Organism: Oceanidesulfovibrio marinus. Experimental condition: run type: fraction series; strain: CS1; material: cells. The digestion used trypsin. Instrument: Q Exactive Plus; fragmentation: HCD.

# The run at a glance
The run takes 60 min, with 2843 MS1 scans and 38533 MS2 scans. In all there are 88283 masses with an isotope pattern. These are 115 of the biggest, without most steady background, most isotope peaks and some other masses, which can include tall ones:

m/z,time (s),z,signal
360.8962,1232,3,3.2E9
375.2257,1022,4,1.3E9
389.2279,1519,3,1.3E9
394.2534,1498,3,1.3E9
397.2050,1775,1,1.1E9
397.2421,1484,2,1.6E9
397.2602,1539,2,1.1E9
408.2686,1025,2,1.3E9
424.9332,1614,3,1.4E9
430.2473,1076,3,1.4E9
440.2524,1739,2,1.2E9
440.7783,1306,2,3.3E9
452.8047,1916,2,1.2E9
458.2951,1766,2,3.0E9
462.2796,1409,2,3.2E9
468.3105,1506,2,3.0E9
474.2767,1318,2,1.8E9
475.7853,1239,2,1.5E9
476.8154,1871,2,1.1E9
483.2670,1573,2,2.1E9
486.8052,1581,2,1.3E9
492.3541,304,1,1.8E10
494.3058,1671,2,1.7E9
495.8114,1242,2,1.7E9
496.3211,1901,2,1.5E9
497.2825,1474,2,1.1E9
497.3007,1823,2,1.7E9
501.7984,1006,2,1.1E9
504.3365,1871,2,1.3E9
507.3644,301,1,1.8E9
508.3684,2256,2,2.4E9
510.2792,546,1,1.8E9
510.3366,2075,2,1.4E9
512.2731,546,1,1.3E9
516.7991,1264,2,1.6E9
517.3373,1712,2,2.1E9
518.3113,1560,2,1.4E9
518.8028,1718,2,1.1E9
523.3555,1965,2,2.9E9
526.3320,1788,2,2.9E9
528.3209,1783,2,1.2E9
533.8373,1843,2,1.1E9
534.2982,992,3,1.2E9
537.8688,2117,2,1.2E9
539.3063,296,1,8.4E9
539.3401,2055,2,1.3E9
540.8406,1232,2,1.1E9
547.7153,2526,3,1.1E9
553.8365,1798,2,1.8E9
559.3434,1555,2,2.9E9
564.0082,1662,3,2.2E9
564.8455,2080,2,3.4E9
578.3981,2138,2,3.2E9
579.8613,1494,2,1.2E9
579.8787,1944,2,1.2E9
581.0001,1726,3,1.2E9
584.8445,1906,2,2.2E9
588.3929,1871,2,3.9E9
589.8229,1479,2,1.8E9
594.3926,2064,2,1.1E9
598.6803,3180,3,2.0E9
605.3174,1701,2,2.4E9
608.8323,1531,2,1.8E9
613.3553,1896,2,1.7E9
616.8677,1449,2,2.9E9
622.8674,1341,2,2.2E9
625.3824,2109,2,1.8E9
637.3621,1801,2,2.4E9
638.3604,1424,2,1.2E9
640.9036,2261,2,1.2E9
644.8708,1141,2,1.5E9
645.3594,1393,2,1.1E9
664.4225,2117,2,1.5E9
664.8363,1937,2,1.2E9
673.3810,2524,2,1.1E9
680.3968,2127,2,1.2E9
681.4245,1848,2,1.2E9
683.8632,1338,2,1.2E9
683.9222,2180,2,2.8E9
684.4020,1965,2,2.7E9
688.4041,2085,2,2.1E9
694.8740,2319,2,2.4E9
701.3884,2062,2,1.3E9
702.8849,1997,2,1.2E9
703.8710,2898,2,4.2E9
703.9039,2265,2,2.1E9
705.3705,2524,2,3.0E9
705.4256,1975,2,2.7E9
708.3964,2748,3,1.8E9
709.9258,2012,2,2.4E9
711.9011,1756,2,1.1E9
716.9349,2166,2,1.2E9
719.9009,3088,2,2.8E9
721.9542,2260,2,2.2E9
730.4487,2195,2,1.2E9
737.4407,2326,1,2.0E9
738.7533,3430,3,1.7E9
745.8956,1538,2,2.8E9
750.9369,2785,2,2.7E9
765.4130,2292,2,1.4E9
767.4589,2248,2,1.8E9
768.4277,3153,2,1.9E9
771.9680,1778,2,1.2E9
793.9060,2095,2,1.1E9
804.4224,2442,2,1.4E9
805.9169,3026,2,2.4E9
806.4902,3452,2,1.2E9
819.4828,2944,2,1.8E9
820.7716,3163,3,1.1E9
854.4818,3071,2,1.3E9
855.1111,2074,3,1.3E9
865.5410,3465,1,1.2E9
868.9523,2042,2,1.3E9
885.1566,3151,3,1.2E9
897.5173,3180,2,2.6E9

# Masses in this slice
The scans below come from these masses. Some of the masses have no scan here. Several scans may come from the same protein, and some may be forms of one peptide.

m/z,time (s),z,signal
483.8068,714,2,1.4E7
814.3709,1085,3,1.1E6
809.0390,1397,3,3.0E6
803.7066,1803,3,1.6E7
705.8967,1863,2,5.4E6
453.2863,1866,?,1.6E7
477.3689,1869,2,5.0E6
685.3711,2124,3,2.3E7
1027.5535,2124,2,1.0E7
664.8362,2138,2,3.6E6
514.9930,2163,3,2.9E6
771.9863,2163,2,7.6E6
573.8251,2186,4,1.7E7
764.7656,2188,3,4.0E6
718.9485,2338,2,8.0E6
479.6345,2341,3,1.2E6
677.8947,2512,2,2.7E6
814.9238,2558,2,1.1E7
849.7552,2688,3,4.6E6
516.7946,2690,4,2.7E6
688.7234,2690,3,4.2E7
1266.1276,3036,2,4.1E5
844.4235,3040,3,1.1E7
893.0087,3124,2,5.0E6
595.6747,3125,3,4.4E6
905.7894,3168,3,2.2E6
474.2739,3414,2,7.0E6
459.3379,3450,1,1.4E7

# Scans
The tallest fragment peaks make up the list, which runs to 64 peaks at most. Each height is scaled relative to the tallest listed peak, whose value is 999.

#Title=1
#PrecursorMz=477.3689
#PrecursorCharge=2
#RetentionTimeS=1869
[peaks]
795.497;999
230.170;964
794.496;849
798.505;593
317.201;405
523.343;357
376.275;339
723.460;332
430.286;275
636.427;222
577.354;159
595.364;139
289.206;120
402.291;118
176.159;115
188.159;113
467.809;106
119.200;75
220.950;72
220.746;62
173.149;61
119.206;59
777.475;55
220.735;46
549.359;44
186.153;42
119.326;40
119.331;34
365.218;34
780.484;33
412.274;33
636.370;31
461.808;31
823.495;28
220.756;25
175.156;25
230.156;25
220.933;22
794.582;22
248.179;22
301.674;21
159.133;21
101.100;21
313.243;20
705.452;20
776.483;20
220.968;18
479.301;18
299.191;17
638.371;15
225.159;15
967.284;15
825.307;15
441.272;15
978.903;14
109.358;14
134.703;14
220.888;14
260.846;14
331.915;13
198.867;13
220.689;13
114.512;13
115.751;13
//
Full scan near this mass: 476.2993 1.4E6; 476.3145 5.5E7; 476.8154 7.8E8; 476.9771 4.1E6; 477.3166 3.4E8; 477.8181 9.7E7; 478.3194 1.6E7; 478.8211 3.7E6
Peptide: unassigned

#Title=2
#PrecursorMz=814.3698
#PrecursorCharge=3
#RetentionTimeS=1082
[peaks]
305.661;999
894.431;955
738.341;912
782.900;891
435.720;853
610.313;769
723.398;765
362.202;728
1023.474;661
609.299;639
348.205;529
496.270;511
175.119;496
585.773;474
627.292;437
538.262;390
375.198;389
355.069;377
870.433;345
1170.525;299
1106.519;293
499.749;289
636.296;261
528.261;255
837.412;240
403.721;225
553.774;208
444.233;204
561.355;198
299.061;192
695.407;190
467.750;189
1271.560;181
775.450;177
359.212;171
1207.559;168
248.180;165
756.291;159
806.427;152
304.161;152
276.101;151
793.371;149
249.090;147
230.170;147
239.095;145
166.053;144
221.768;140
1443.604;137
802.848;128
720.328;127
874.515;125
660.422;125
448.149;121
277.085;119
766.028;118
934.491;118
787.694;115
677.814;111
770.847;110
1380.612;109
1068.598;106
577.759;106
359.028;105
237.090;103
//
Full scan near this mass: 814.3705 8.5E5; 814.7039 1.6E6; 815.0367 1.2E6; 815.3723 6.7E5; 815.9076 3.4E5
Peptide: [+229.1629]-EHNIM[+15.9949]QGDTM[+15.9949]EGVEAYAER 0.99
Protein: Nitroreductase domain-containing protein (DQK91_16410, A0A6P1ZDI9)
Peak identities:
y(1)	175.119
whole tag	230.170
internal TM[+15.9949]	249.090
internal M[+15.9949]Q	276.101
internal M[+15.9949]E	277.085
y(2)	304.161
b(3)(2+)	305.661
b(1)	359.212
b(4)(2+)	362.202
y(3)	375.198
b(5)(2+)	435.720
internal M[+15.9949]QGD	448.149
b(2)	496.270
b(6)(2+)	499.749
b(7)(2+)	528.261
y(4)	538.262
b(8)(2+)	585.773
y(5)	609.299
b(3)	610.313
b(9)-H2O(2+)	627.292
b(9)(2+)	636.296
a(4)	695.407
y(6)-H2O	720.328
b(4)	723.398
y(6)	738.341
b(12)(2+)	802.848
y(7)	837.412
b(5)	870.433
y(8)	894.431
b(6)-CH4SO	934.491
y(9)	1023.474
y(11)-CH4SO	1207.559
y(11)	1271.560
y(13)	1443.604

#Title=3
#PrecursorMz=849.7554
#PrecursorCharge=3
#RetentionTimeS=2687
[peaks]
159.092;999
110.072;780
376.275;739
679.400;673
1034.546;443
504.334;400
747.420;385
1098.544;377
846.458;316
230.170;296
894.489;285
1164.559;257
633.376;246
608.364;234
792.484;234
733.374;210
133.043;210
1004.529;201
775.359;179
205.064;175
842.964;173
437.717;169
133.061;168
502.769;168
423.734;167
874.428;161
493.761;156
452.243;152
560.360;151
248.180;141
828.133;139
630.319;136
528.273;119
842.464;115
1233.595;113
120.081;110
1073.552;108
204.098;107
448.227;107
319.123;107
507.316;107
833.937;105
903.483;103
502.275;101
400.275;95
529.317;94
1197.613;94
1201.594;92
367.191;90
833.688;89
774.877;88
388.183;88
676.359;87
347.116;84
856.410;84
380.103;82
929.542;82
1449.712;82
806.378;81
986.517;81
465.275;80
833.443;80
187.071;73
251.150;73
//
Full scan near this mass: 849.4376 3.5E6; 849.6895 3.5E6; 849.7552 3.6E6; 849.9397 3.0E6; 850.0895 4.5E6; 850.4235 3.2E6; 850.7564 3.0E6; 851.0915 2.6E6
Peptide: [+229.1629]-AVEM[+15.9949]GLGTC[+57.0215]WVGM[+15.9949]FNEQK[+229.1629] 0.99
Protein: Nitroreductase domain-containing protein (DQK91_16410, A0A6P1ZDI9)
Peak identities:
immonium F	120.081
immonium C(cam)	133.043
immonium W	159.092
internal M[+15.9949]G	205.064
whole tag	230.170
internal C[+57.0215]W-CO	319.123
internal C[+57.0215]W	347.116
y(1)	376.275
b(2)	400.275
y(2)	504.334
b(3)	529.317
y(3)	633.376
b(4)	676.359
b(5)	733.374
y(4)	747.420
b(6)	846.458
y(5)	894.489
b(7)	903.483
b(8)-H2O	986.517
b(8)	1004.529
y(7)-CH4SO	1034.546
y(7)	1098.544
b(9)	1164.559
y(8)	1197.613
b(11)	1449.712
Looks chimeric with: [+229.1629]-EAGC[+57.0215]QVM[+15.9949]IEGPGHVPMNLVAEHIATMK[+229.1629] (4+, m/z 849.19): y(2) 507.316, y(3) 608.364, y(4) 679.400, b(5) 775.359, y(5) 792.484, b(6) 874.428, y(6) 929.542

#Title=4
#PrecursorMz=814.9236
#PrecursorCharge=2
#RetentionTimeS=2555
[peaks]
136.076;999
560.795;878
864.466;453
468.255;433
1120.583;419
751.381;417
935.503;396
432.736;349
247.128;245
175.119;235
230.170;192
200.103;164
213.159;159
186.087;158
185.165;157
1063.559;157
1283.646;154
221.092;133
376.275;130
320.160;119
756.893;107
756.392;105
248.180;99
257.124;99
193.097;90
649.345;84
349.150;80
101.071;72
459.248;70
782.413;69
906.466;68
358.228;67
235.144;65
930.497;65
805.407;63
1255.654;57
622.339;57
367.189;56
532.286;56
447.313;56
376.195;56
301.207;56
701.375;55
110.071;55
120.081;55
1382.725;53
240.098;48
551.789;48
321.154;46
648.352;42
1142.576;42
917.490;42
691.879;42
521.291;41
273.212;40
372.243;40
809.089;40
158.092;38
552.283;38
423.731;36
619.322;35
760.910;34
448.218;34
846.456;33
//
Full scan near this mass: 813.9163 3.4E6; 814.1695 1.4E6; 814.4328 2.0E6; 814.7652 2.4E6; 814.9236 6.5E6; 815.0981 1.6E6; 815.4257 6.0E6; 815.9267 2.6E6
Peptide: [+229.1629]-QYTELAQGYVID 0.99
Protein: Glycerol-3-phosphate dehydrogenase/oxidase (E8L03_18780, A0ABX6NJK8)
Peak identities:
immonium Q	101.071
immonium Y	136.076
whole tag	230.170
y(2)	247.128
internal AQG	257.124
internal GYV	320.160
internal QGY	349.150
b(1)	358.228
internal QGYV	448.218
b(2)	521.291
b(3)	622.339
b(4)	751.381
b(5)-H2O	846.456
b(5)	864.466
b(6)-H2O	917.490
b(6)	935.503
b(7)	1063.559
b(8)	1120.583
a(9)	1255.654
b(9)	1283.646
b(10)	1382.725

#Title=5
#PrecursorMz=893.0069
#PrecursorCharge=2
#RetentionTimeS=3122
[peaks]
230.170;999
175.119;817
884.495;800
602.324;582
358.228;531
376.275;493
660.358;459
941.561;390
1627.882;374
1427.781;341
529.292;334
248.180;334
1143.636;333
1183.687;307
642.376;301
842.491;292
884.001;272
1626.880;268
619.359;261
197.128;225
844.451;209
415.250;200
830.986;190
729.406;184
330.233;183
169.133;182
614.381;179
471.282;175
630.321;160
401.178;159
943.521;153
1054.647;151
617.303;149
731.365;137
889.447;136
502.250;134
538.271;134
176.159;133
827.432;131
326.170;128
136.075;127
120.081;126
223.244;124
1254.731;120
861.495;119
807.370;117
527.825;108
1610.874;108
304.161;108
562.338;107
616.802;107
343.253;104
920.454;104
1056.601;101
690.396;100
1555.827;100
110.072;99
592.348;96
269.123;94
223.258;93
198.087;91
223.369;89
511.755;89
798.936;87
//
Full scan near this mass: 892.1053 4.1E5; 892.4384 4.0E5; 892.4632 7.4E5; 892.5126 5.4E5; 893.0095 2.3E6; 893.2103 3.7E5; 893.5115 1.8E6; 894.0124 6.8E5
Peptide: [+229.1629]-QGNISLVLEALNER 0.99
Protein: Glycerol-3-phosphate dehydrogenase/oxidase (E8L03_18780, A0ABX6NJK8)
Peak identities:
y(1)	175.119
whole tag	230.170
y(2)	304.161
a(1)	330.233
b(1)	358.228
y(3)-NH3	401.178
b(2)	415.250
b(3)	529.292
y(5)	602.324
a(4)	614.381
b(4)	642.376
b(5)	729.406
y(6)	731.365
b(6)	842.491
y(7)	844.451
parent-H2O(2+)	884.001
parent-NH3(2+)	884.495
b(7)	941.561
y(8)	943.521
b(8)	1054.647
y(9)	1056.601
y(10)	1143.636
b(9)	1183.687
b(10)	1254.731
y(13)	1427.781

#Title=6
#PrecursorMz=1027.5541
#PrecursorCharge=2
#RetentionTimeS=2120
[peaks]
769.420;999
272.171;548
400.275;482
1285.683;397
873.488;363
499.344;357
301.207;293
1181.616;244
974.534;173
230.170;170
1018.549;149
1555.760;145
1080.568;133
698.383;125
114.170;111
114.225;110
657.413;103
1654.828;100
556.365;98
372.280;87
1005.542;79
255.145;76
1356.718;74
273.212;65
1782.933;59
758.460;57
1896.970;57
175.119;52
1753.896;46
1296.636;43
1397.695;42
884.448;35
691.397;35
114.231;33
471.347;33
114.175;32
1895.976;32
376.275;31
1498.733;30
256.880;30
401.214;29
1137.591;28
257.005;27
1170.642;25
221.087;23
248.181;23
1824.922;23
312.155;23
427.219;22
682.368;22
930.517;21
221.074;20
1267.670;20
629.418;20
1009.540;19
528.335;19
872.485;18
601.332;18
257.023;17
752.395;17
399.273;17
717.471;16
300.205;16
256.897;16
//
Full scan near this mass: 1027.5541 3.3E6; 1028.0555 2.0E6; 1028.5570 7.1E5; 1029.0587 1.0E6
Peptide: [+229.1629]-AVVGTTDTPVDAPSLEPR 0.99
Protein: Glycerol-3-phosphate dehydrogenase/oxidase (E8L03_18780, A0ABX6NJK8)
Peak identities:
y(1)	175.119
whole tag	230.170
y(2)-NH3	255.145
y(2)	272.171
a(1)	273.212
b(1)	301.207
internal PVD	312.155
a(2)	372.280
b(2)	400.275
y(3)	401.214
internal PSLE	427.219
a(3)	471.347
b(3)	499.344
b(4)	556.365
y(5)	601.332
a(5)	629.418
b(5)	657.413
y(6)	698.383
y(7)-NH3	752.395
b(6)	758.460
y(7)	769.420
b(7)	873.488
y(8)	884.448
b(8)	974.534
parent-H2O(2+)	1018.549
y(10)	1080.568
y(11)	1181.616
b(11)-H2O	1267.670
b(11)	1285.683
y(12)	1296.636
b(12)	1356.718
y(13)	1397.695
y(14)	1498.733
y(15)	1555.760
y(16)	1654.828
y(17)	1753.896
b(16)	1782.933

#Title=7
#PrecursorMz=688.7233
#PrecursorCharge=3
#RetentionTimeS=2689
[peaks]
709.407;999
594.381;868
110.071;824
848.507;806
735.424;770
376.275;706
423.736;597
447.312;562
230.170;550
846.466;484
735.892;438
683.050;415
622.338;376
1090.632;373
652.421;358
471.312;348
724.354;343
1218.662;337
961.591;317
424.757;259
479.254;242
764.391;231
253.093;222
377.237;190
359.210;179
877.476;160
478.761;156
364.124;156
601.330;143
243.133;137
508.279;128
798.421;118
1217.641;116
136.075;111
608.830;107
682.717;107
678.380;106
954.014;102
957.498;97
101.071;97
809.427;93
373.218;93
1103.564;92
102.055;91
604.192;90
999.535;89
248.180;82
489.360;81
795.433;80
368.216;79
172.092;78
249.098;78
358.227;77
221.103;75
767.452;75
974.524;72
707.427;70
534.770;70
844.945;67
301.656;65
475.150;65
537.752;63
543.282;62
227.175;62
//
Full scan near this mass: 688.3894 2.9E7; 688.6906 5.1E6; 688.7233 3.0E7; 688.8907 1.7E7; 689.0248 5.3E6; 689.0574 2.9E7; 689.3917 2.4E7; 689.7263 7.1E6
Peptide: [+229.1629]-GYATLLLEQHDFAK[+229.1629] 0.99
Protein: Glycerol-3-phosphate dehydrogenase/oxidase (E8L03_18780, A0ABX6NJK8)
Peak identities:
immonium Q	101.071
immonium E	102.055
immonium H	110.071
immonium Y	136.075
internal LL	227.175
whole tag	230.170
internal LE	243.133
internal HD	253.093
y(1)	376.275
y(5)(2+)	423.736
y(2)	447.312
y(6)-H2O(2+)	478.761
y(6)-NH3(2+)	479.254
y(7)-H2O(2+)	543.282
y(3)	594.381
y(8)(2+)	608.830
b(4)	622.338
b(10)(2+)	678.380
parent-H2O(3+)	682.717
parent-NH3(3+)	683.050
a(5)	707.427
y(4)	709.407
b(5)	735.424
b(11)(2+)	735.892
b(12)(2+)	809.427
b(13)(2+)	844.945
y(5)	846.466
b(6)	848.507
y(6)-NH3	957.498
b(7)	961.591
y(6)	974.524
b(8)	1090.632
y(7)	1103.564
Looks chimeric with: [+229.1629]-FMTDYLK[+229.1629] (2+, m/z 688.39): y(2) 489.360, b(2) 508.279, y(3) 652.421, b(4) 724.354, y(4) 767.452, y(6) 999.535

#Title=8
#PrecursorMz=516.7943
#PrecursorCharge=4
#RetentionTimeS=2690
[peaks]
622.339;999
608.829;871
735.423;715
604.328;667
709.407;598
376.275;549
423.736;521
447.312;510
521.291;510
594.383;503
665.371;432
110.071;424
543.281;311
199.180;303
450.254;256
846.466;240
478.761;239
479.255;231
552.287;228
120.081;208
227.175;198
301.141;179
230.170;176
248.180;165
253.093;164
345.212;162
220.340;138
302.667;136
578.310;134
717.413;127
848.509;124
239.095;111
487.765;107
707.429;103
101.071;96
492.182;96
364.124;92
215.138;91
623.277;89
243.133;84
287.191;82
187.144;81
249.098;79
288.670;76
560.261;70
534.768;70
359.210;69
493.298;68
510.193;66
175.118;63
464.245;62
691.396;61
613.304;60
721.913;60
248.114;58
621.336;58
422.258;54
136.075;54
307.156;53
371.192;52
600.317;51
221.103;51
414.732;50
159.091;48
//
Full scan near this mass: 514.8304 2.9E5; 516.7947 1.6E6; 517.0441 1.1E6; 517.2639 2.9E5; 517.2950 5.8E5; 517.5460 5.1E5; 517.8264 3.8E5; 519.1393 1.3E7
Same neutral mass as scan 7, at another charge and at about the same time. Shared peaks include scan 7's b(6), y(1), y(2), y(3), y(4), y(5), y(5)(2+) and y(8)(2+).
Peptide: [+229.1629]-GYATLLLEQHDFAK[+229.1629] 0.99
Protein: Glycerol-3-phosphate dehydrogenase/oxidase (E8L03_18780, A0ABX6NJK8)
Peak identities:
immonium Q	101.071
immonium H	110.071
immonium F	120.081
immonium Y	136.075
internal TL-CO	187.144
internal LL-CO	199.180
internal TL	215.138
internal LL	227.175
whole tag	230.170
internal LE	243.133
internal HD	253.093
b(1)	287.191
internal LEQ	371.192
y(1)	376.275
y(5)-H2O(2+)	414.732
a(2)	422.258
y(5)(2+)	423.736
y(2)	447.312
b(2)	450.254
y(6)-H2O(2+)	478.761
y(6)-NH3(2+)	479.255
y(6)(2+)	487.765
a(3)	493.298
internal EQHD	510.193
b(3)	521.291
y(7)-H2O(2+)	543.281
y(7)(2+)	552.287
y(3)	594.383
y(8)-NH3(2+)	600.317
b(4)-H2O	604.328
y(8)(2+)	608.829
b(4)	622.339
y(9)(2+)	665.371
y(4)-H2O	691.396
a(5)	707.429
y(4)	709.407
b(5)-H2O	717.413
y(10)(2+)	721.913
b(5)	735.423
y(5)	846.466
b(6)	848.509

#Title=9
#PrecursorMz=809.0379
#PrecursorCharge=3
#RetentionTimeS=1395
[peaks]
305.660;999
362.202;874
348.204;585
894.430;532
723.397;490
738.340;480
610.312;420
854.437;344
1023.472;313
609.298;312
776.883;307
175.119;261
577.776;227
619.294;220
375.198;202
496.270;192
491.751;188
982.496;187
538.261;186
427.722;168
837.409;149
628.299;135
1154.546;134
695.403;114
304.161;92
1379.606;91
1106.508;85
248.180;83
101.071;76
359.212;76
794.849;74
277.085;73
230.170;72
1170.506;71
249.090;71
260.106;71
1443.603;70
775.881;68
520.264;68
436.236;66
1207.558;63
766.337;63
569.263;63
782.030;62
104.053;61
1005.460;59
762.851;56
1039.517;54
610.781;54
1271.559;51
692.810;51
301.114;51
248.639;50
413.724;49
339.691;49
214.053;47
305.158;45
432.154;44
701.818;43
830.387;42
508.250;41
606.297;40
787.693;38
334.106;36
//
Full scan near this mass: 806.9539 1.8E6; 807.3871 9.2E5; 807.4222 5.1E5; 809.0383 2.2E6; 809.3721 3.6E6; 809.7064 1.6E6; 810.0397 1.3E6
Against scan 2, the neutral mass is about 16.00 Da lighter. Recurring here: scan 2's y(4), y(5), y(6), y(7), y(8), y(9), y(11) and y(13). Shifted by that mass, divided by the ion's charge: scan 2's b(5) to 854.437, b(5)(2+) to 427.722, b(6)(2+) to 491.751, b(7)(2+) to 520.264, b(8)(2+) to 577.776.
Peptide: [+229.1629]-EHNIMQGDTM[+15.9949]EGVEAYAER 0.99
Protein: Nitroreductase domain-containing protein (DQK91_16410, A0A6P1ZDI9)
Peak identities:
immonium Q	101.071
immonium M	104.053
y(1)	175.119
whole tag	230.170
b(2)(2+)	248.639
internal TM[+15.9949]	249.090
internal MQ	260.106
internal M[+15.9949]E	277.085
internal QGD	301.114
y(2)	304.161
b(3)(2+)	305.660
internal M[+15.9949]EG	334.106
b(1)	359.212
b(4)(2+)	362.202
y(3)	375.198
b(5)(2+)	427.722
internal MQGD	432.154
b(6)(2+)	491.751
b(2)	496.270
b(7)(2+)	520.264
y(4)	538.261
b(8)-NH3(2+)	569.263
b(8)(2+)	577.776
y(5)	609.298
b(3)	610.312
b(9)-H2O(2+)	619.294
b(9)(2+)	628.299
b(10)-H2O(2+)	692.810
a(4)	695.403
b(10)(2+)	701.818
b(4)	723.397
y(6)	738.340
b(11)(2+)	766.337
b(12)(2+)	794.849
y(7)	837.409
b(5)	854.437
y(8)	894.430
b(6)	982.496
y(9)-H2O	1005.460
y(9)	1023.472
b(7)	1039.517
y(10)-CH4SO	1106.508
b(8)	1154.546
y(10)	1170.506
y(11)-CH4SO	1207.558
y(11)	1271.559
y(13)-CH4SO	1379.606
y(13)	1443.603

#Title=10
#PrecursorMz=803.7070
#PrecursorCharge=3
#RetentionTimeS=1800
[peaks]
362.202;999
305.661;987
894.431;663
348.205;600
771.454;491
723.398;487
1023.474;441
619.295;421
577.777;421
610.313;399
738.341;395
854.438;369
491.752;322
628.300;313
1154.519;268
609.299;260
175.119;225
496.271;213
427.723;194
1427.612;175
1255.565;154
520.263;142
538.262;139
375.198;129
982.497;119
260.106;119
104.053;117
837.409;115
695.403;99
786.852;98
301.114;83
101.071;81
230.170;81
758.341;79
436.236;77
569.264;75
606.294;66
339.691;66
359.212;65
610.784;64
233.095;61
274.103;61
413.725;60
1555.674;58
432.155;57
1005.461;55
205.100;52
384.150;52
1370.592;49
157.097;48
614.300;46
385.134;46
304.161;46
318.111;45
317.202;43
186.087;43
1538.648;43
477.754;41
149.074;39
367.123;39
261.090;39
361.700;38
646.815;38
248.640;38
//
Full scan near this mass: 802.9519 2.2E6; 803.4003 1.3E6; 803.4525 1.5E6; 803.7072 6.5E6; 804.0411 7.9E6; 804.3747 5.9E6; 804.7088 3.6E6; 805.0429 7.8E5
Against scan 9, the neutral mass is about 15.99 Da lighter. The peaks in common include scan 9's y(2), y(3), y(4), y(5), y(6), y(7), y(8) and y(9). Moved by the same mass, divided by the ion's charge: that scan's b(11)(2+) to 758.341, b(12)(2+) to 786.852, y(10) to 1154.519, y(11) to 1255.565, y(13) to 1427.612.
Peptide: [+229.1629]-EHNIMQGDTMEGVEAYAER 0.99
Protein: Nitroreductase domain-containing protein (DQK91_16410, A0A6P1ZDI9)
Peak identities:
immonium Q	101.071
immonium M	104.053
internal GV	157.097
y(1)	175.119
internal QG	186.087
internal TM-CO	205.100
whole tag	230.170
internal TM	233.095
b(2)(2+)	248.640
internal MQ	260.106
internal ME	261.090
internal GDT	274.103
internal QGD	301.114
y(2)	304.161
b(3)(2+)	305.661
internal MEG	318.111
b(1)	359.212
b(4)(2+)	362.202
y(3)	375.198
b(5)(2+)	427.723
internal MQGD	432.155
b(6)(2+)	491.752
b(2)	496.271
b(7)(2+)	520.263
y(4)	538.262
b(8)-NH3(2+)	569.264
b(8)(2+)	577.777
y(5)	609.299
b(3)	610.313
b(9)-H2O(2+)	619.295
b(9)(2+)	628.300
a(4)	695.403
b(4)	723.398
y(6)	738.341
b(11)(2+)	758.341
b(12)(2+)	786.852
y(7)	837.409
b(5)	854.438
y(8)	894.431
b(6)	982.497
y(9)-H2O	1005.461
y(9)	1023.474
y(10)	1154.519
y(11)	1255.565
y(12)	1370.592
y(13)	1427.612
y(14)-NH3	1538.648
y(14)	1555.674

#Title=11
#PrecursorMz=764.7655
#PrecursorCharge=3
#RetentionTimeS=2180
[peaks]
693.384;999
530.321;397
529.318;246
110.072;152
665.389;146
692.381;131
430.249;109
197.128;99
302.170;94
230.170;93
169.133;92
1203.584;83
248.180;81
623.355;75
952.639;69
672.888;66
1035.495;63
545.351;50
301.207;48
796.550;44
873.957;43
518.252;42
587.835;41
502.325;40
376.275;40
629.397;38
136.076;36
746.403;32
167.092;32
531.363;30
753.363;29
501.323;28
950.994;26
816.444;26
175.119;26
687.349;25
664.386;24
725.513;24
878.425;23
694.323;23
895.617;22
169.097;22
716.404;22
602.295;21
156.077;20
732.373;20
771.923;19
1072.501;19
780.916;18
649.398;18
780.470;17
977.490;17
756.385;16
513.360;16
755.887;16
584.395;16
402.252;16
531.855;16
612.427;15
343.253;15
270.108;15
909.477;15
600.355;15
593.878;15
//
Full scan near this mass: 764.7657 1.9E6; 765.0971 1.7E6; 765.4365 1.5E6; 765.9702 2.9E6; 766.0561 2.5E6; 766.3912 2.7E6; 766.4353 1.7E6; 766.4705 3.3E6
Peptide: [+229.1629]-IVGLLAVGHPAPGQPTEHNR 0.99
Protein: Nitroreductase domain-containing protein (DQK91_16410, A0A6P1ZDI9)
Peak identities:
immonium H	110.072
y(1)	175.119
whole tag	230.170
b(1)	343.253
y(9)(2+)	518.252
b(9)(2+)	545.351
b(10)(2+)	593.878
y(11)(2+)	602.295
b(4)	612.427
b(11)(2+)	629.397
b(5)	725.513
y(6)	753.363
b(6)	796.550
b(7)	895.617
b(8)	952.639
y(9)	1035.495
y(11)	1203.584

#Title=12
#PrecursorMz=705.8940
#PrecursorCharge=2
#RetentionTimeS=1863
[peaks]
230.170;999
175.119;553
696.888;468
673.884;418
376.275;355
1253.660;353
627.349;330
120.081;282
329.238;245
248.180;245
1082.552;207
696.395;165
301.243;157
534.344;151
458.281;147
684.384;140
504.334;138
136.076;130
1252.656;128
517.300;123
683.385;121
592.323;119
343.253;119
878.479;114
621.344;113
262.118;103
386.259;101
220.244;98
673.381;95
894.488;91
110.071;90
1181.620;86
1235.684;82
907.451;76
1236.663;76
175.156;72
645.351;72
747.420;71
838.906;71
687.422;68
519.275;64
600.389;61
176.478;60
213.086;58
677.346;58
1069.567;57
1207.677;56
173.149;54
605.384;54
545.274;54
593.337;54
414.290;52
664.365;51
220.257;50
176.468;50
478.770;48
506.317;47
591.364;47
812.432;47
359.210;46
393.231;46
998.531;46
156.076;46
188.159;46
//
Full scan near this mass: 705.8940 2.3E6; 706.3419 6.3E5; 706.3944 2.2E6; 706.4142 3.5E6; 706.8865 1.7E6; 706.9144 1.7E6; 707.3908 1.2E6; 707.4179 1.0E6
Against scan 3, this peptide measures about 1136.47 Da lighter. The peaks in common include scan 3's y(1), y(2), y(4) and y(5).
Peptide: [+229.1629]-VGMFNEQK[+229.1629] 0.99
Protein: Nitroreductase domain-containing protein (DQK91_16410, A0A6P1ZDI9)
Peak identities:
immonium F	120.081
whole tag	230.170
a(1)	301.243
b(1)	329.238
y(1)	376.275
b(2)	386.259
y(2)	504.334
b(3)	517.300
b(4)	664.365
parent-H2O(2+)	696.888
y(4)	747.420
y(5)	894.488
b(6)	907.451
y(7)	1082.552

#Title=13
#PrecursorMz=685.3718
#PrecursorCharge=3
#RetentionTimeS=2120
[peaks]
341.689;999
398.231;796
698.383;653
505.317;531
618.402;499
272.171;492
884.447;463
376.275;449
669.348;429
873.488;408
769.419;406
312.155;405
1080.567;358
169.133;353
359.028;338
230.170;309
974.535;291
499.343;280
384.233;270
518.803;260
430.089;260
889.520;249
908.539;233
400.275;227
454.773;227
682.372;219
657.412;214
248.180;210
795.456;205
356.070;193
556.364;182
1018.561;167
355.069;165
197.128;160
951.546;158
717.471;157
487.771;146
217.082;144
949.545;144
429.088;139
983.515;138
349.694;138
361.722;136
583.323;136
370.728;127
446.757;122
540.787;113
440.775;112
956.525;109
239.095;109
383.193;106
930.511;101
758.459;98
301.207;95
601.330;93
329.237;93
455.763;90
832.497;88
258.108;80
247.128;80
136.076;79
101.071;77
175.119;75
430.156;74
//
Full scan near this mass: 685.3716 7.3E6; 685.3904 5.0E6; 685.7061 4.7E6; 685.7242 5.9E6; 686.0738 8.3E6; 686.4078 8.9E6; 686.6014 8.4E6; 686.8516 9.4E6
Same neutral mass as scan 6, at another charge and at about the same time. Recurring here: scan 6's b(8), y(1), y(2), y(5), y(6), y(7), y(8) and y(10).
Peptide: [+229.1629]-AVVGTTDTPVDAPSLEPR 0.99
Protein: Glycerol-3-phosphate dehydrogenase/oxidase (E8L03_18780, A0ABX6NJK8)
Peak identities:
y(1)	175.119
whole tag	230.170
y(2)	272.171
b(1)	301.207
internal PVD	312.155
y(6)(2+)	349.694
internal PVDA	383.193
b(2)	400.275
b(3)	499.343
y(10)(2+)	540.787
b(4)	556.364
y(5)-H2O	583.323
y(5)	601.330
b(5)	657.412
y(6)	698.383
b(6)	758.459
y(7)	769.419
b(7)	873.488
y(8)	884.447
b(8)-H2O	956.525
b(8)	974.535
y(9)	983.515
y(10)	1080.567

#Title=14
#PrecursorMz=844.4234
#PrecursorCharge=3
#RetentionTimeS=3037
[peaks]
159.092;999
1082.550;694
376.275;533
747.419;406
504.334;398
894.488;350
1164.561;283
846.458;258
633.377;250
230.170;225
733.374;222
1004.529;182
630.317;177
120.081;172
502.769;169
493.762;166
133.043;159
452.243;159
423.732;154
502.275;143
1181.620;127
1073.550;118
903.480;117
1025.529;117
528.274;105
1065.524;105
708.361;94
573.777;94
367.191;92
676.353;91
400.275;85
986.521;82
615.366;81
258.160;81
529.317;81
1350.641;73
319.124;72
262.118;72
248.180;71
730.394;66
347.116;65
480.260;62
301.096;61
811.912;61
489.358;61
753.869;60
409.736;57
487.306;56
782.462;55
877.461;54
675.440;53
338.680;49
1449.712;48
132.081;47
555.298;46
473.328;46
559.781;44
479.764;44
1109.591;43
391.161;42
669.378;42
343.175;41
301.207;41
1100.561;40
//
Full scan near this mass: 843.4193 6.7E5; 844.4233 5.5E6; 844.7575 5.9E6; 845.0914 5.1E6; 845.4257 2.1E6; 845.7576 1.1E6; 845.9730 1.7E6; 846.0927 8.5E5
Compared with scan 3, the neutral mass is about 16.00 Da lighter. The peaks in common include scan 3's b(8), b(9), b(11), y(1), y(2), y(3), y(4) and y(5). Moved by the same mass: scan 3's y(7) to 1082.550, y(8) to 1181.620.
Peptide: [+229.1629]-AVEM[+15.9949]GLGTC[+57.0215]WVGMFNEQK[+229.1629] 0.99
Protein: Nitroreductase domain-containing protein (DQK91_16410, A0A6P1ZDI9)
Peak identities:
immonium F	120.081
immonium C(cam)	133.043
immonium W	159.092
whole tag	230.170
internal FN	262.118
b(1)	301.207
internal C[+57.0215]W-CO	319.124
internal WVG	343.175
internal C[+57.0215]W	347.116
y(1)	376.275
internal FNE	391.161
b(2)	400.275
y(2)-NH3	487.306
y(2)	504.334
b(3)	529.317
y(3)-H2O	615.366
y(3)	633.377
b(5)-CH4SO	669.378
b(4)	676.353
y(4)-NH3	730.394
b(5)	733.374
y(4)	747.419
b(6)-CH4SO	782.462
b(6)	846.458
y(5)-NH3	877.461
y(5)	894.488
b(7)	903.480
b(8)-H2O	986.521
b(8)	1004.529
y(6)	1025.529
y(7)-NH3	1065.524
y(7)	1082.550
b(9)-CH4SO	1100.561
b(9)	1164.561
y(8)	1181.620
b(10)	1350.641
b(11)	1449.712

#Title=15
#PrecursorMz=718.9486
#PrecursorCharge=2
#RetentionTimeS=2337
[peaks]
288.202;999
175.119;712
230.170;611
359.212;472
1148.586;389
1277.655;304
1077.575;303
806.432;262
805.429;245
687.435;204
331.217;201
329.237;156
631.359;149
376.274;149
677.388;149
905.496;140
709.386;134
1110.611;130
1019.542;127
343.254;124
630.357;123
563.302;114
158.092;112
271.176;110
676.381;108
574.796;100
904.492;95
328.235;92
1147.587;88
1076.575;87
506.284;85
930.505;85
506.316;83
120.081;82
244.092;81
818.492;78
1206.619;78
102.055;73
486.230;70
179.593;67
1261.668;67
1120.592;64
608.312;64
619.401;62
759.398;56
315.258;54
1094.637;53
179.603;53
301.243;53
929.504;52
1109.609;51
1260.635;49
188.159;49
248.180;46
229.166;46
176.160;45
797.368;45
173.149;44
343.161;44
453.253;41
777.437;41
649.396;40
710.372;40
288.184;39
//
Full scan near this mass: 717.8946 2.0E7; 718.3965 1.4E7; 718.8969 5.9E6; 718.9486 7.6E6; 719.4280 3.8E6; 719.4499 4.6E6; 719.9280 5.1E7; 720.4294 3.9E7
Peptide: [+229.1629]-LYLGSGQIK[+229.1629] 0.90
Protein: ATP-dependent RecD-like DNA helicase (DQK91_14530, A0A6P1ZDU4)
Peak identities:
whole tag	230.170
a(1)	315.258
b(1)	343.254
y(1)	376.274
b(2)	506.316
b(3)	619.401
y(6)	818.492
y(8)	1094.637
Looks chimeric with: [+229.1629]-EFGIEVNEIR (2+, m/z 717.89): y(1) 175.119, y(2) 288.202, b(2) 506.284, b(3) 563.302, y(5) 630.357, b(4) 676.381, y(6) 759.398, b(5) 805.429, b(6) 904.492, y(8) 929.504, y(9) 1076.575, b(8) 1147.587

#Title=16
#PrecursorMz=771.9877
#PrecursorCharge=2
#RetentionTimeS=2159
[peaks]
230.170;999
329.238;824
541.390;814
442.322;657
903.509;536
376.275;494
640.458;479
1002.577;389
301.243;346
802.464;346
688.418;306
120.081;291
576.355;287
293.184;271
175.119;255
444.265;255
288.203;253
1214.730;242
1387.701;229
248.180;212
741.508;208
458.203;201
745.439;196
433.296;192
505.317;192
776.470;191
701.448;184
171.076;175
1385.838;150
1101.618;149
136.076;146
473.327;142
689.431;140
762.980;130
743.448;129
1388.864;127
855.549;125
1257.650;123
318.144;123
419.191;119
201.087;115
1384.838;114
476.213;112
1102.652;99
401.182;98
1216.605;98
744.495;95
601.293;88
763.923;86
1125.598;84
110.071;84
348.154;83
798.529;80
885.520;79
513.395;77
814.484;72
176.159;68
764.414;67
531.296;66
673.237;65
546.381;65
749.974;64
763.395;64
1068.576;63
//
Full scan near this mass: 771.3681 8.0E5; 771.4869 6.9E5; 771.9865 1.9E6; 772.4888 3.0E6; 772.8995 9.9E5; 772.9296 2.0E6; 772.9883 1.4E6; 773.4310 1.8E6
Peptide: [+229.1629]-VLVVTGGPGTGK[+229.1629] 0.99
Protein: ATP-dependent RecD-like DNA helicase (DQK91_14530, A0A6P1ZDU4)
Peak identities:
whole tag	230.170
a(1)	301.243
b(1)	329.238
y(1)	376.275
y(2)	433.296
b(2)	442.322
a(3)	513.395
b(3)	541.390
b(4)	640.458
y(5)	688.418
b(5)	741.508
y(6)	745.439
parent-H2O(2+)	762.980
b(6)	798.529
y(7)	802.464
b(7)	855.549
y(8)	903.509
y(9)	1002.577
y(11)	1214.730

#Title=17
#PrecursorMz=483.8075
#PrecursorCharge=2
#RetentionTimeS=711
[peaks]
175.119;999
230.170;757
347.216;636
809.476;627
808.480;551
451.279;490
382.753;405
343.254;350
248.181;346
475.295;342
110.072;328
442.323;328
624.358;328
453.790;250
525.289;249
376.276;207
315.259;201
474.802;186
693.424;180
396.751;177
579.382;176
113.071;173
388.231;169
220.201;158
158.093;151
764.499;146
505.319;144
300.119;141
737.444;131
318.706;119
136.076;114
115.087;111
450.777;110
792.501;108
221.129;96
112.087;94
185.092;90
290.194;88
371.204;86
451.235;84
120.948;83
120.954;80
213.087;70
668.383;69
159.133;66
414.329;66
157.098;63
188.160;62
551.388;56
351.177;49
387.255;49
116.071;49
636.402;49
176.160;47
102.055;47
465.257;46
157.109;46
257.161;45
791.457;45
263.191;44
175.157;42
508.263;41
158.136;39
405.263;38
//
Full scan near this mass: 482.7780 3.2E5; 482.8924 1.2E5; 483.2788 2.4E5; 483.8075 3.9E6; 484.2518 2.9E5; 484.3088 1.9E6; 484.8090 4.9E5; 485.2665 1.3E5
Peptide: [+229.1629]-LVHGGVR 0.99
Protein: Glycerol-3-phosphate dehydrogenase/oxidase (E8L03_18780, A0ABX6NJK8)
Peak identities:
immonium H	110.072
immonium R-NH3	112.087
internal GV	157.098
y(1)-H2O	157.109
y(1)-NH3	158.093
y(1)	175.119
whole tag	230.170
y(2)-NH3	257.161
a(1)	315.259
b(4)(2+)	318.706
b(1)	343.254
b(5)(2+)	347.216
internal VHGG	351.177
y(4)-NH3	371.204
y(4)	388.231
b(6)(2+)	396.751
a(2)	414.329
b(2)	442.323
parent-H2O(2+)	474.802
parent-NH3(2+)	475.295
y(5)-NH3	508.263
y(5)	525.289
a(3)	551.388
b(3)	579.382
y(6)	624.358
b(4)	636.402
b(5)	693.424
a(6)	764.499
b(6)	792.501

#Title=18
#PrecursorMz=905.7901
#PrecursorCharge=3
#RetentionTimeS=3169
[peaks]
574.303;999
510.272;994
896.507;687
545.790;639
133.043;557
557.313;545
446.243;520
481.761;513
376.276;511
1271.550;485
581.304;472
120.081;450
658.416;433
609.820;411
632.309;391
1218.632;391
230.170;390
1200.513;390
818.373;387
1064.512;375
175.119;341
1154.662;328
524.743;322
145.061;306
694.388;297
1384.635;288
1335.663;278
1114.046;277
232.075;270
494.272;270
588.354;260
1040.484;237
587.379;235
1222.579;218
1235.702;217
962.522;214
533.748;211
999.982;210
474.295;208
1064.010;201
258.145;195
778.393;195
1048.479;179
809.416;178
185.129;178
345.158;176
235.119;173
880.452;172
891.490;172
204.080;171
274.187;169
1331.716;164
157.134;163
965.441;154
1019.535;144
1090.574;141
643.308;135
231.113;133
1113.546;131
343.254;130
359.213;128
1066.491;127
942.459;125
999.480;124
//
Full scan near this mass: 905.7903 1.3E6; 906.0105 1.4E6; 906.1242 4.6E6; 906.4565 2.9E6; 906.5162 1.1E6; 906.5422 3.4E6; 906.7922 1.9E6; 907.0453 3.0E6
Peptide: [+229.1629]-TQTW[+31.9898]LAGAGAIIAC[+57.0215]C[+57.0215]ADISGYVR 0.85
Protein: Nitroreductase domain-containing protein (DQK91_16410, A0A6P1ZDI9)
Peak identities:
immonium C(cam)	133.043
y(1)	175.119
whole tag	230.170
internal ISG	258.145
y(2)	274.187
internal IAC[+57.0215]	345.158
y(4)	494.272
y(5)	581.304
y(6)	694.388
b(4)	778.393
y(7)	809.416
y(8)	880.452
b(6)	962.522
b(7)	1019.535
y(9)	1040.484
b(8)	1090.574
y(10)	1200.513
b(10)	1218.632
y(11)	1271.550
b(11)	1331.716
y(12)	1384.635

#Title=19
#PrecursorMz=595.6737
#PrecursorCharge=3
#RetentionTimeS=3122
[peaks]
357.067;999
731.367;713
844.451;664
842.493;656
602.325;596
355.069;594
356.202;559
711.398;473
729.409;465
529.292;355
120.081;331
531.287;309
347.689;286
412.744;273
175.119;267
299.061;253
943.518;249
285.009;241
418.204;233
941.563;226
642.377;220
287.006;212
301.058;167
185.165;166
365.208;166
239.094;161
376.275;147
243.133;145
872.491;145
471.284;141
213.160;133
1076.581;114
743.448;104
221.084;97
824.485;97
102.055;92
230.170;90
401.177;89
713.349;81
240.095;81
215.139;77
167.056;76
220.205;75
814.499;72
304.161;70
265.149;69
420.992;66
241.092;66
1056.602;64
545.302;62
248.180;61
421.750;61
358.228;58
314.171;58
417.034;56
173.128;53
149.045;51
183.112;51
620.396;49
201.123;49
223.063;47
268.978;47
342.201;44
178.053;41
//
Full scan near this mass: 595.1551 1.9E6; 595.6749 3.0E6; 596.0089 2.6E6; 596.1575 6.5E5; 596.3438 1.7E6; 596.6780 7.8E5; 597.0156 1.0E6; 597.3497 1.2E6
The same neutral mass as scan 5, at another charge and at about the same time. The peaks in common include that scan's b(7), y(1), y(2), y(5), y(6), y(7), y(8) and y(9).
Peptide: [+229.1629]-QGNISLVLEALNER 0.99
Protein: Glycerol-3-phosphate dehydrogenase/oxidase (E8L03_18780, A0ABX6NJK8)
Peak identities:
immonium E	102.055
internal IS-CO	173.128
y(1)	175.119
internal IS-H2O	183.112
internal LV-CO	185.165
internal IS	201.123
internal LV	213.160
internal LE-CO	215.139
whole tag	230.170
internal LE	243.133
y(2)	304.161
internal LEA	314.171
internal VLE	342.201
b(1)	358.228
y(3)-NH3	401.177
y(3)	418.204
b(3)	529.292
y(4)	531.287
y(5)	602.325
b(4)	642.377
b(5)-H2O	711.398
b(5)	729.409
y(6)	731.367
a(6)	814.499
b(6)-H2O	824.485
b(6)	842.493
y(7)	844.451
b(7)	941.563
y(8)	943.518
y(9)	1056.602

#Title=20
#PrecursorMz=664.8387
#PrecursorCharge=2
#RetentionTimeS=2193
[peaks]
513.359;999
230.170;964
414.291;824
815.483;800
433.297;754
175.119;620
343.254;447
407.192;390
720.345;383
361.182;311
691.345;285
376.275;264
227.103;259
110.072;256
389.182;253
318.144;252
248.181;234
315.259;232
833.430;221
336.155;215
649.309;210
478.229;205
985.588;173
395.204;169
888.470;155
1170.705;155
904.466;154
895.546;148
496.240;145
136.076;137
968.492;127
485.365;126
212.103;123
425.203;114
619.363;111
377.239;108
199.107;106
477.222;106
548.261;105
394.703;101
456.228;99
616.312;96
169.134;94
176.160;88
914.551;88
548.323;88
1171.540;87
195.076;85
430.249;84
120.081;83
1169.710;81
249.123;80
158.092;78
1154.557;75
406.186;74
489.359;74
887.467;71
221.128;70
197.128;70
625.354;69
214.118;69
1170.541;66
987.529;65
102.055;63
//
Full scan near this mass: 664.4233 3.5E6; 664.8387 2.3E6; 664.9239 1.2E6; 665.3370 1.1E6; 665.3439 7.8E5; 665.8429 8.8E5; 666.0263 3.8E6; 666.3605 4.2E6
Peptide: [+229.1629]-FFTVEDADR 0.90
Protein: MarR family transcriptional regulator (E8L03_17655, A0ABX6NKS4)
Peak identities:
immonium E	102.055
immonium F	120.081
y(1)-NH3	158.092
y(1)	175.119
whole tag	230.170
y(3)	361.182
b(1)	377.239
b(3)	625.354
b(6)	968.492
b(8)	1154.557
Looks chimeric with: [+229.1629]-IAVPVADGK[+229.1629] (2+, m/z 664.42): y(1) 376.275, b(2) 414.291, y(2) 433.297, b(3) 513.359, y(3) 548.323, y(4) 619.363, y(6) 815.483, b(7) 895.546, y(7) 914.551, y(8) 985.588

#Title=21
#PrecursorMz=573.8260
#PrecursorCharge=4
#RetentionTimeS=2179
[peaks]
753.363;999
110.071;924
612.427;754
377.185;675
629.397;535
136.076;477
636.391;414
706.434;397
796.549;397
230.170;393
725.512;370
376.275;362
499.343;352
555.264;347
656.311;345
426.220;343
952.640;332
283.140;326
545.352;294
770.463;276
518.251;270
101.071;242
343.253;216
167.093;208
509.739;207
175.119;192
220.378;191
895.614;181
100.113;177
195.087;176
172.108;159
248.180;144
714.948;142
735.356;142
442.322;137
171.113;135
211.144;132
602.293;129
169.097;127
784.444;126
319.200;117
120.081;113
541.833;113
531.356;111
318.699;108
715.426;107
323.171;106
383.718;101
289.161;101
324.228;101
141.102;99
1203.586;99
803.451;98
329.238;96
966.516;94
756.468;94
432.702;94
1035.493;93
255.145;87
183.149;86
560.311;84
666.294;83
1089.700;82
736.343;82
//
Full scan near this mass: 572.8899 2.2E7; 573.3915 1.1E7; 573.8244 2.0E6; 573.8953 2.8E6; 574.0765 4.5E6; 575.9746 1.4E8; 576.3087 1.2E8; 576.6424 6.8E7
Same neutral mass as scan 11, at another charge and at about the same time. Shared peaks include scan 11's b(9)(2+), b(11)(2+), y(1), y(6), y(9), y(9)(2+), y(11) and y(11)(2+).
Peptide: [+229.1629]-IVGLLAVGHPAPGQPTEHNR 0.99
Protein: Nitroreductase domain-containing protein (DQK91_16410, A0A6P1ZDI9)
Peak identities:
immonium Q	101.071
immonium H	110.071
internal PA-CO	141.102
internal GH-CO	167.093
internal PA	169.097
internal GL	171.113
y(1)	175.119
internal GH	195.087
whole tag	230.170
internal PGQ	283.140
y(2)	289.161
internal PAPG	323.171
b(1)	343.253
y(6)(2+)	377.185
y(3)	426.220
y(7)-NH3(2+)	432.702
b(2)	442.322
b(3)	499.343
y(9)-NH3(2+)	509.739
y(9)(2+)	518.251
b(9)(2+)	545.352
y(4)	555.264
y(11)(2+)	602.293
b(4)	612.427
b(11)(2+)	629.397
y(5)	656.311
b(13)(2+)	706.434
b(5)	725.512
y(6)-H2O	735.356
y(6)-NH3	736.343
y(6)	753.363
b(14)(2+)	770.463
b(6)	796.549
b(7)	895.614
b(8)	952.640
y(19)-H2O(2+)	966.516
y(9)	1035.493
b(9)	1089.700
y(11)	1203.586

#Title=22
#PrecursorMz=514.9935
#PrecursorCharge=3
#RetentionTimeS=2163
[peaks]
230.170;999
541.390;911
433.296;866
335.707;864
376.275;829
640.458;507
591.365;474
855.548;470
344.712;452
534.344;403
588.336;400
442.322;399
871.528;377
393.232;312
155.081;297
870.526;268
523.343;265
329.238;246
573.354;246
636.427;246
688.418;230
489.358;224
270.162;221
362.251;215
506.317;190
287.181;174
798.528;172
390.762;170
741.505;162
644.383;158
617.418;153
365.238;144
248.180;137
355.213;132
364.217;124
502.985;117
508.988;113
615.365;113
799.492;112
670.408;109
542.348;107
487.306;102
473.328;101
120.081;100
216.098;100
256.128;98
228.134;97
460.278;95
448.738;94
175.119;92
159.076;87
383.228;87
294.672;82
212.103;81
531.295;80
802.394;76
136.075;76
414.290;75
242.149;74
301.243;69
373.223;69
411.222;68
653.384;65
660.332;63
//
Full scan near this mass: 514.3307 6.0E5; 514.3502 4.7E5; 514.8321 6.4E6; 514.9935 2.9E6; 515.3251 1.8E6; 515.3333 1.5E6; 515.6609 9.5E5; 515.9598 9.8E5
The same neutral mass as scan 16, at another charge and at about the same time. Recurring here: that scan's b(3), b(4), b(5), b(6), b(7), y(1), y(2) and y(5).
Peptide: [+229.1629]-VLVVTGGPGTGK[+229.1629] 0.99
Protein: ATP-dependent RecD-like DNA helicase (DQK91_14530, A0A6P1ZDU4)
Peak identities:
internal GP	155.081
internal TG	159.076
internal GGP	212.103
internal TGG	216.098
whole tag	230.170
internal PGT	256.128
y(4)-H2O(2+)	287.181
a(1)	301.243
b(1)	329.238
y(5)-H2O(2+)	335.707
y(5)(2+)	344.712
y(6)-H2O(2+)	364.217
y(6)(2+)	373.223
y(1)	376.275
y(2)	433.296
b(2)	442.322
parent-H2O(3+)	508.988
y(3)	534.344
b(3)	541.390
y(4)-H2O	573.354
y(4)	591.365
b(4)	640.458
y(5)-H2O	670.408
y(5)	688.418
b(5)	741.505
b(6)	798.528
b(7)	855.548

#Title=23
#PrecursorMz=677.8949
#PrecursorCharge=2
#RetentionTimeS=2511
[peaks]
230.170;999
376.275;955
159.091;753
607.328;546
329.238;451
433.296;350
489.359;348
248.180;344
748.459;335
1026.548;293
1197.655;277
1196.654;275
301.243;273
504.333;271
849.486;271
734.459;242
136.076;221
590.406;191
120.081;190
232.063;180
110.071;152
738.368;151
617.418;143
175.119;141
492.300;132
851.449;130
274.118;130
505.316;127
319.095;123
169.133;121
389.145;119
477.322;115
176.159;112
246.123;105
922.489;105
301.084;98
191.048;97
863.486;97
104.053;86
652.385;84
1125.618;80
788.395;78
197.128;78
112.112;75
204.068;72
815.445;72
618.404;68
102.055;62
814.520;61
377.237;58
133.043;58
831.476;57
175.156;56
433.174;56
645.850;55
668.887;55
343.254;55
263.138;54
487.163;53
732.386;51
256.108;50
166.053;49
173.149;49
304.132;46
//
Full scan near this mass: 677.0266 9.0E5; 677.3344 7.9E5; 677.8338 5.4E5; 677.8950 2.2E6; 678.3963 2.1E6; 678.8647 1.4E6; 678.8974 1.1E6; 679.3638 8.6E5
Peptide: [+229.1629]-VYDMLAGK[+229.1629] 0.99
Protein: Glycerol-3-phosphate dehydrogenase/oxidase (E8L03_18780, A0ABX6NJK8)
Peak identities:
immonium M	104.053
immonium Y	136.076
whole tag	230.170
a(1)	301.243
b(1)	329.238
y(1)	376.275
y(2)	433.296
b(2)	492.300
y(3)	504.333
b(3)	607.328
y(4)	617.418
parent-H2O(2+)	668.887
b(4)	738.368
y(5)	748.459
b(5)	851.449
y(6)	863.486
b(6)	922.489
y(7)	1026.548

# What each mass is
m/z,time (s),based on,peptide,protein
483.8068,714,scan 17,[+229.1629]-LVHGGVR,Glycerol-3-phosphate dehydrogenase/oxidase (A0ABX6NJK8)
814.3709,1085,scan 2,[+229.1629]-EHNIM[+15.9949]QGDTM[+15.9949]EGVEAYAER,Nitroreductase domain-containing protein (A0A6P1ZDI9)
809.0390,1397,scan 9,[+229.1629]-EHNIMQGDTM[+15.9949]EGVEAYAER,Nitroreductase domain-containing protein (A0A6P1ZDI9)
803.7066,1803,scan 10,[+229.1629]-EHNIMQGDTMEGVEAYAER,Nitroreductase domain-containing protein (A0A6P1ZDI9)
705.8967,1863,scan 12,[+229.1629]-VGMFNEQK[+229.1629],Nitroreductase domain-containing protein (A0A6P1ZDI9)
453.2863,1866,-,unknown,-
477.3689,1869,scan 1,unknown,-
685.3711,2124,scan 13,[+229.1629]-AVVGTTDTPVDAPSLEPR,Glycerol-3-phosphate dehydrogenase/oxidase (A0ABX6NJK8)
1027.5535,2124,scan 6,[+229.1629]-AVVGTTDTPVDAPSLEPR,Glycerol-3-phosphate dehydrogenase/oxidase (A0ABX6NJK8)
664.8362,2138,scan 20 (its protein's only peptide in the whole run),[+229.1629]-FFTVEDADR,MarR family transcriptional regulator (A0ABX6NKS4) (rests on one peptide)
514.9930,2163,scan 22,[+229.1629]-VLVVTGGPGTGK[+229.1629],ATP-dependent RecD-like DNA helicase (A0A6P1ZDU4)
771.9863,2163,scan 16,[+229.1629]-VLVVTGGPGTGK[+229.1629],ATP-dependent RecD-like DNA helicase (A0A6P1ZDU4)
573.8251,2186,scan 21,[+229.1629]-IVGLLAVGHPAPGQPTEHNR,Nitroreductase domain-containing protein (A0A6P1ZDI9)
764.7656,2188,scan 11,[+229.1629]-IVGLLAVGHPAPGQPTEHNR,Nitroreductase domain-containing protein (A0A6P1ZDI9)
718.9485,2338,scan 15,[+229.1629]-LYLGSGQIK[+229.1629],ATP-dependent RecD-like DNA helicase (A0A6P1ZDU4)
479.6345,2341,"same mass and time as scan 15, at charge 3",[+229.1629]-LYLGSGQIK[+229.1629],ATP-dependent RecD-like DNA helicase (A0A6P1ZDU4)
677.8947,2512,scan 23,[+229.1629]-VYDMLAGK[+229.1629],Glycerol-3-phosphate dehydrogenase/oxidase (A0ABX6NJK8)
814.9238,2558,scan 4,[+229.1629]-QYTELAQGYVID,Glycerol-3-phosphate dehydrogenase/oxidase (A0ABX6NJK8)
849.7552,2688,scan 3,[+229.1629]-AVEM[+15.9949]GLGTC[+57.0215]WVGM[+15.9949]FNEQK[+229.1629],Nitroreductase domain-containing protein (A0A6P1ZDI9)
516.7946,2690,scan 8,[+229.1629]-GYATLLLEQHDFAK[+229.1629],Glycerol-3-phosphate dehydrogenase/oxidase (A0ABX6NJK8)
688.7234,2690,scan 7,[+229.1629]-GYATLLLEQHDFAK[+229.1629],Glycerol-3-phosphate dehydrogenase/oxidase (A0ABX6NJK8)
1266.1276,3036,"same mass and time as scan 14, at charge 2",[+229.1629]-AVEM[+15.9949]GLGTC[+57.0215]WVGMFNEQK[+229.1629],Nitroreductase domain-containing protein (A0A6P1ZDI9)
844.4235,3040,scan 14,[+229.1629]-AVEM[+15.9949]GLGTC[+57.0215]WVGMFNEQK[+229.1629],Nitroreductase domain-containing protein (A0A6P1ZDI9)
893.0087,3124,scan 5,[+229.1629]-QGNISLVLEALNER,Glycerol-3-phosphate dehydrogenase/oxidase (A0ABX6NJK8)
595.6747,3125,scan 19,[+229.1629]-QGNISLVLEALNER,Glycerol-3-phosphate dehydrogenase/oxidase (A0ABX6NJK8)
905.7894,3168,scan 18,[+229.1629]-TQTW[+31.9898]LAGAGAIIAC[+57.0215]C[+57.0215]ADISGYVR,Nitroreductase domain-containing protein (A0A6P1ZDI9)
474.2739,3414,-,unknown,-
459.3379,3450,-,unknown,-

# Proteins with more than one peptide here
- Scans 2, 3, 9, 10, 11, 12, 14, 18 and 21: 5 peptides of Nitroreductase domain-containing protein (DQK91_16410, A0A6P1ZDI9). These scans cover residues 72-94, 105-123, 151-168 and 181-200 of its 209 residues.
- Scans 4, 5, 6, 7, 8, 13, 17, 19 and 23: 6 peptides of Glycerol-3-phosphate dehydrogenase/oxidase (E8L03_18780, A0ABX6NJK8). These scans cover residues 39-52, 61-67, 71-84, 119-126, 284-301 and 508-519 of its 519 residues.
- Scans 15, 16 and 22: 2 peptides of ATP-dependent RecD-like DNA helicase (DQK91_14530, A0A6P1ZDU4). These scans cover residues 105-113 and 361-372 of its 746 residues.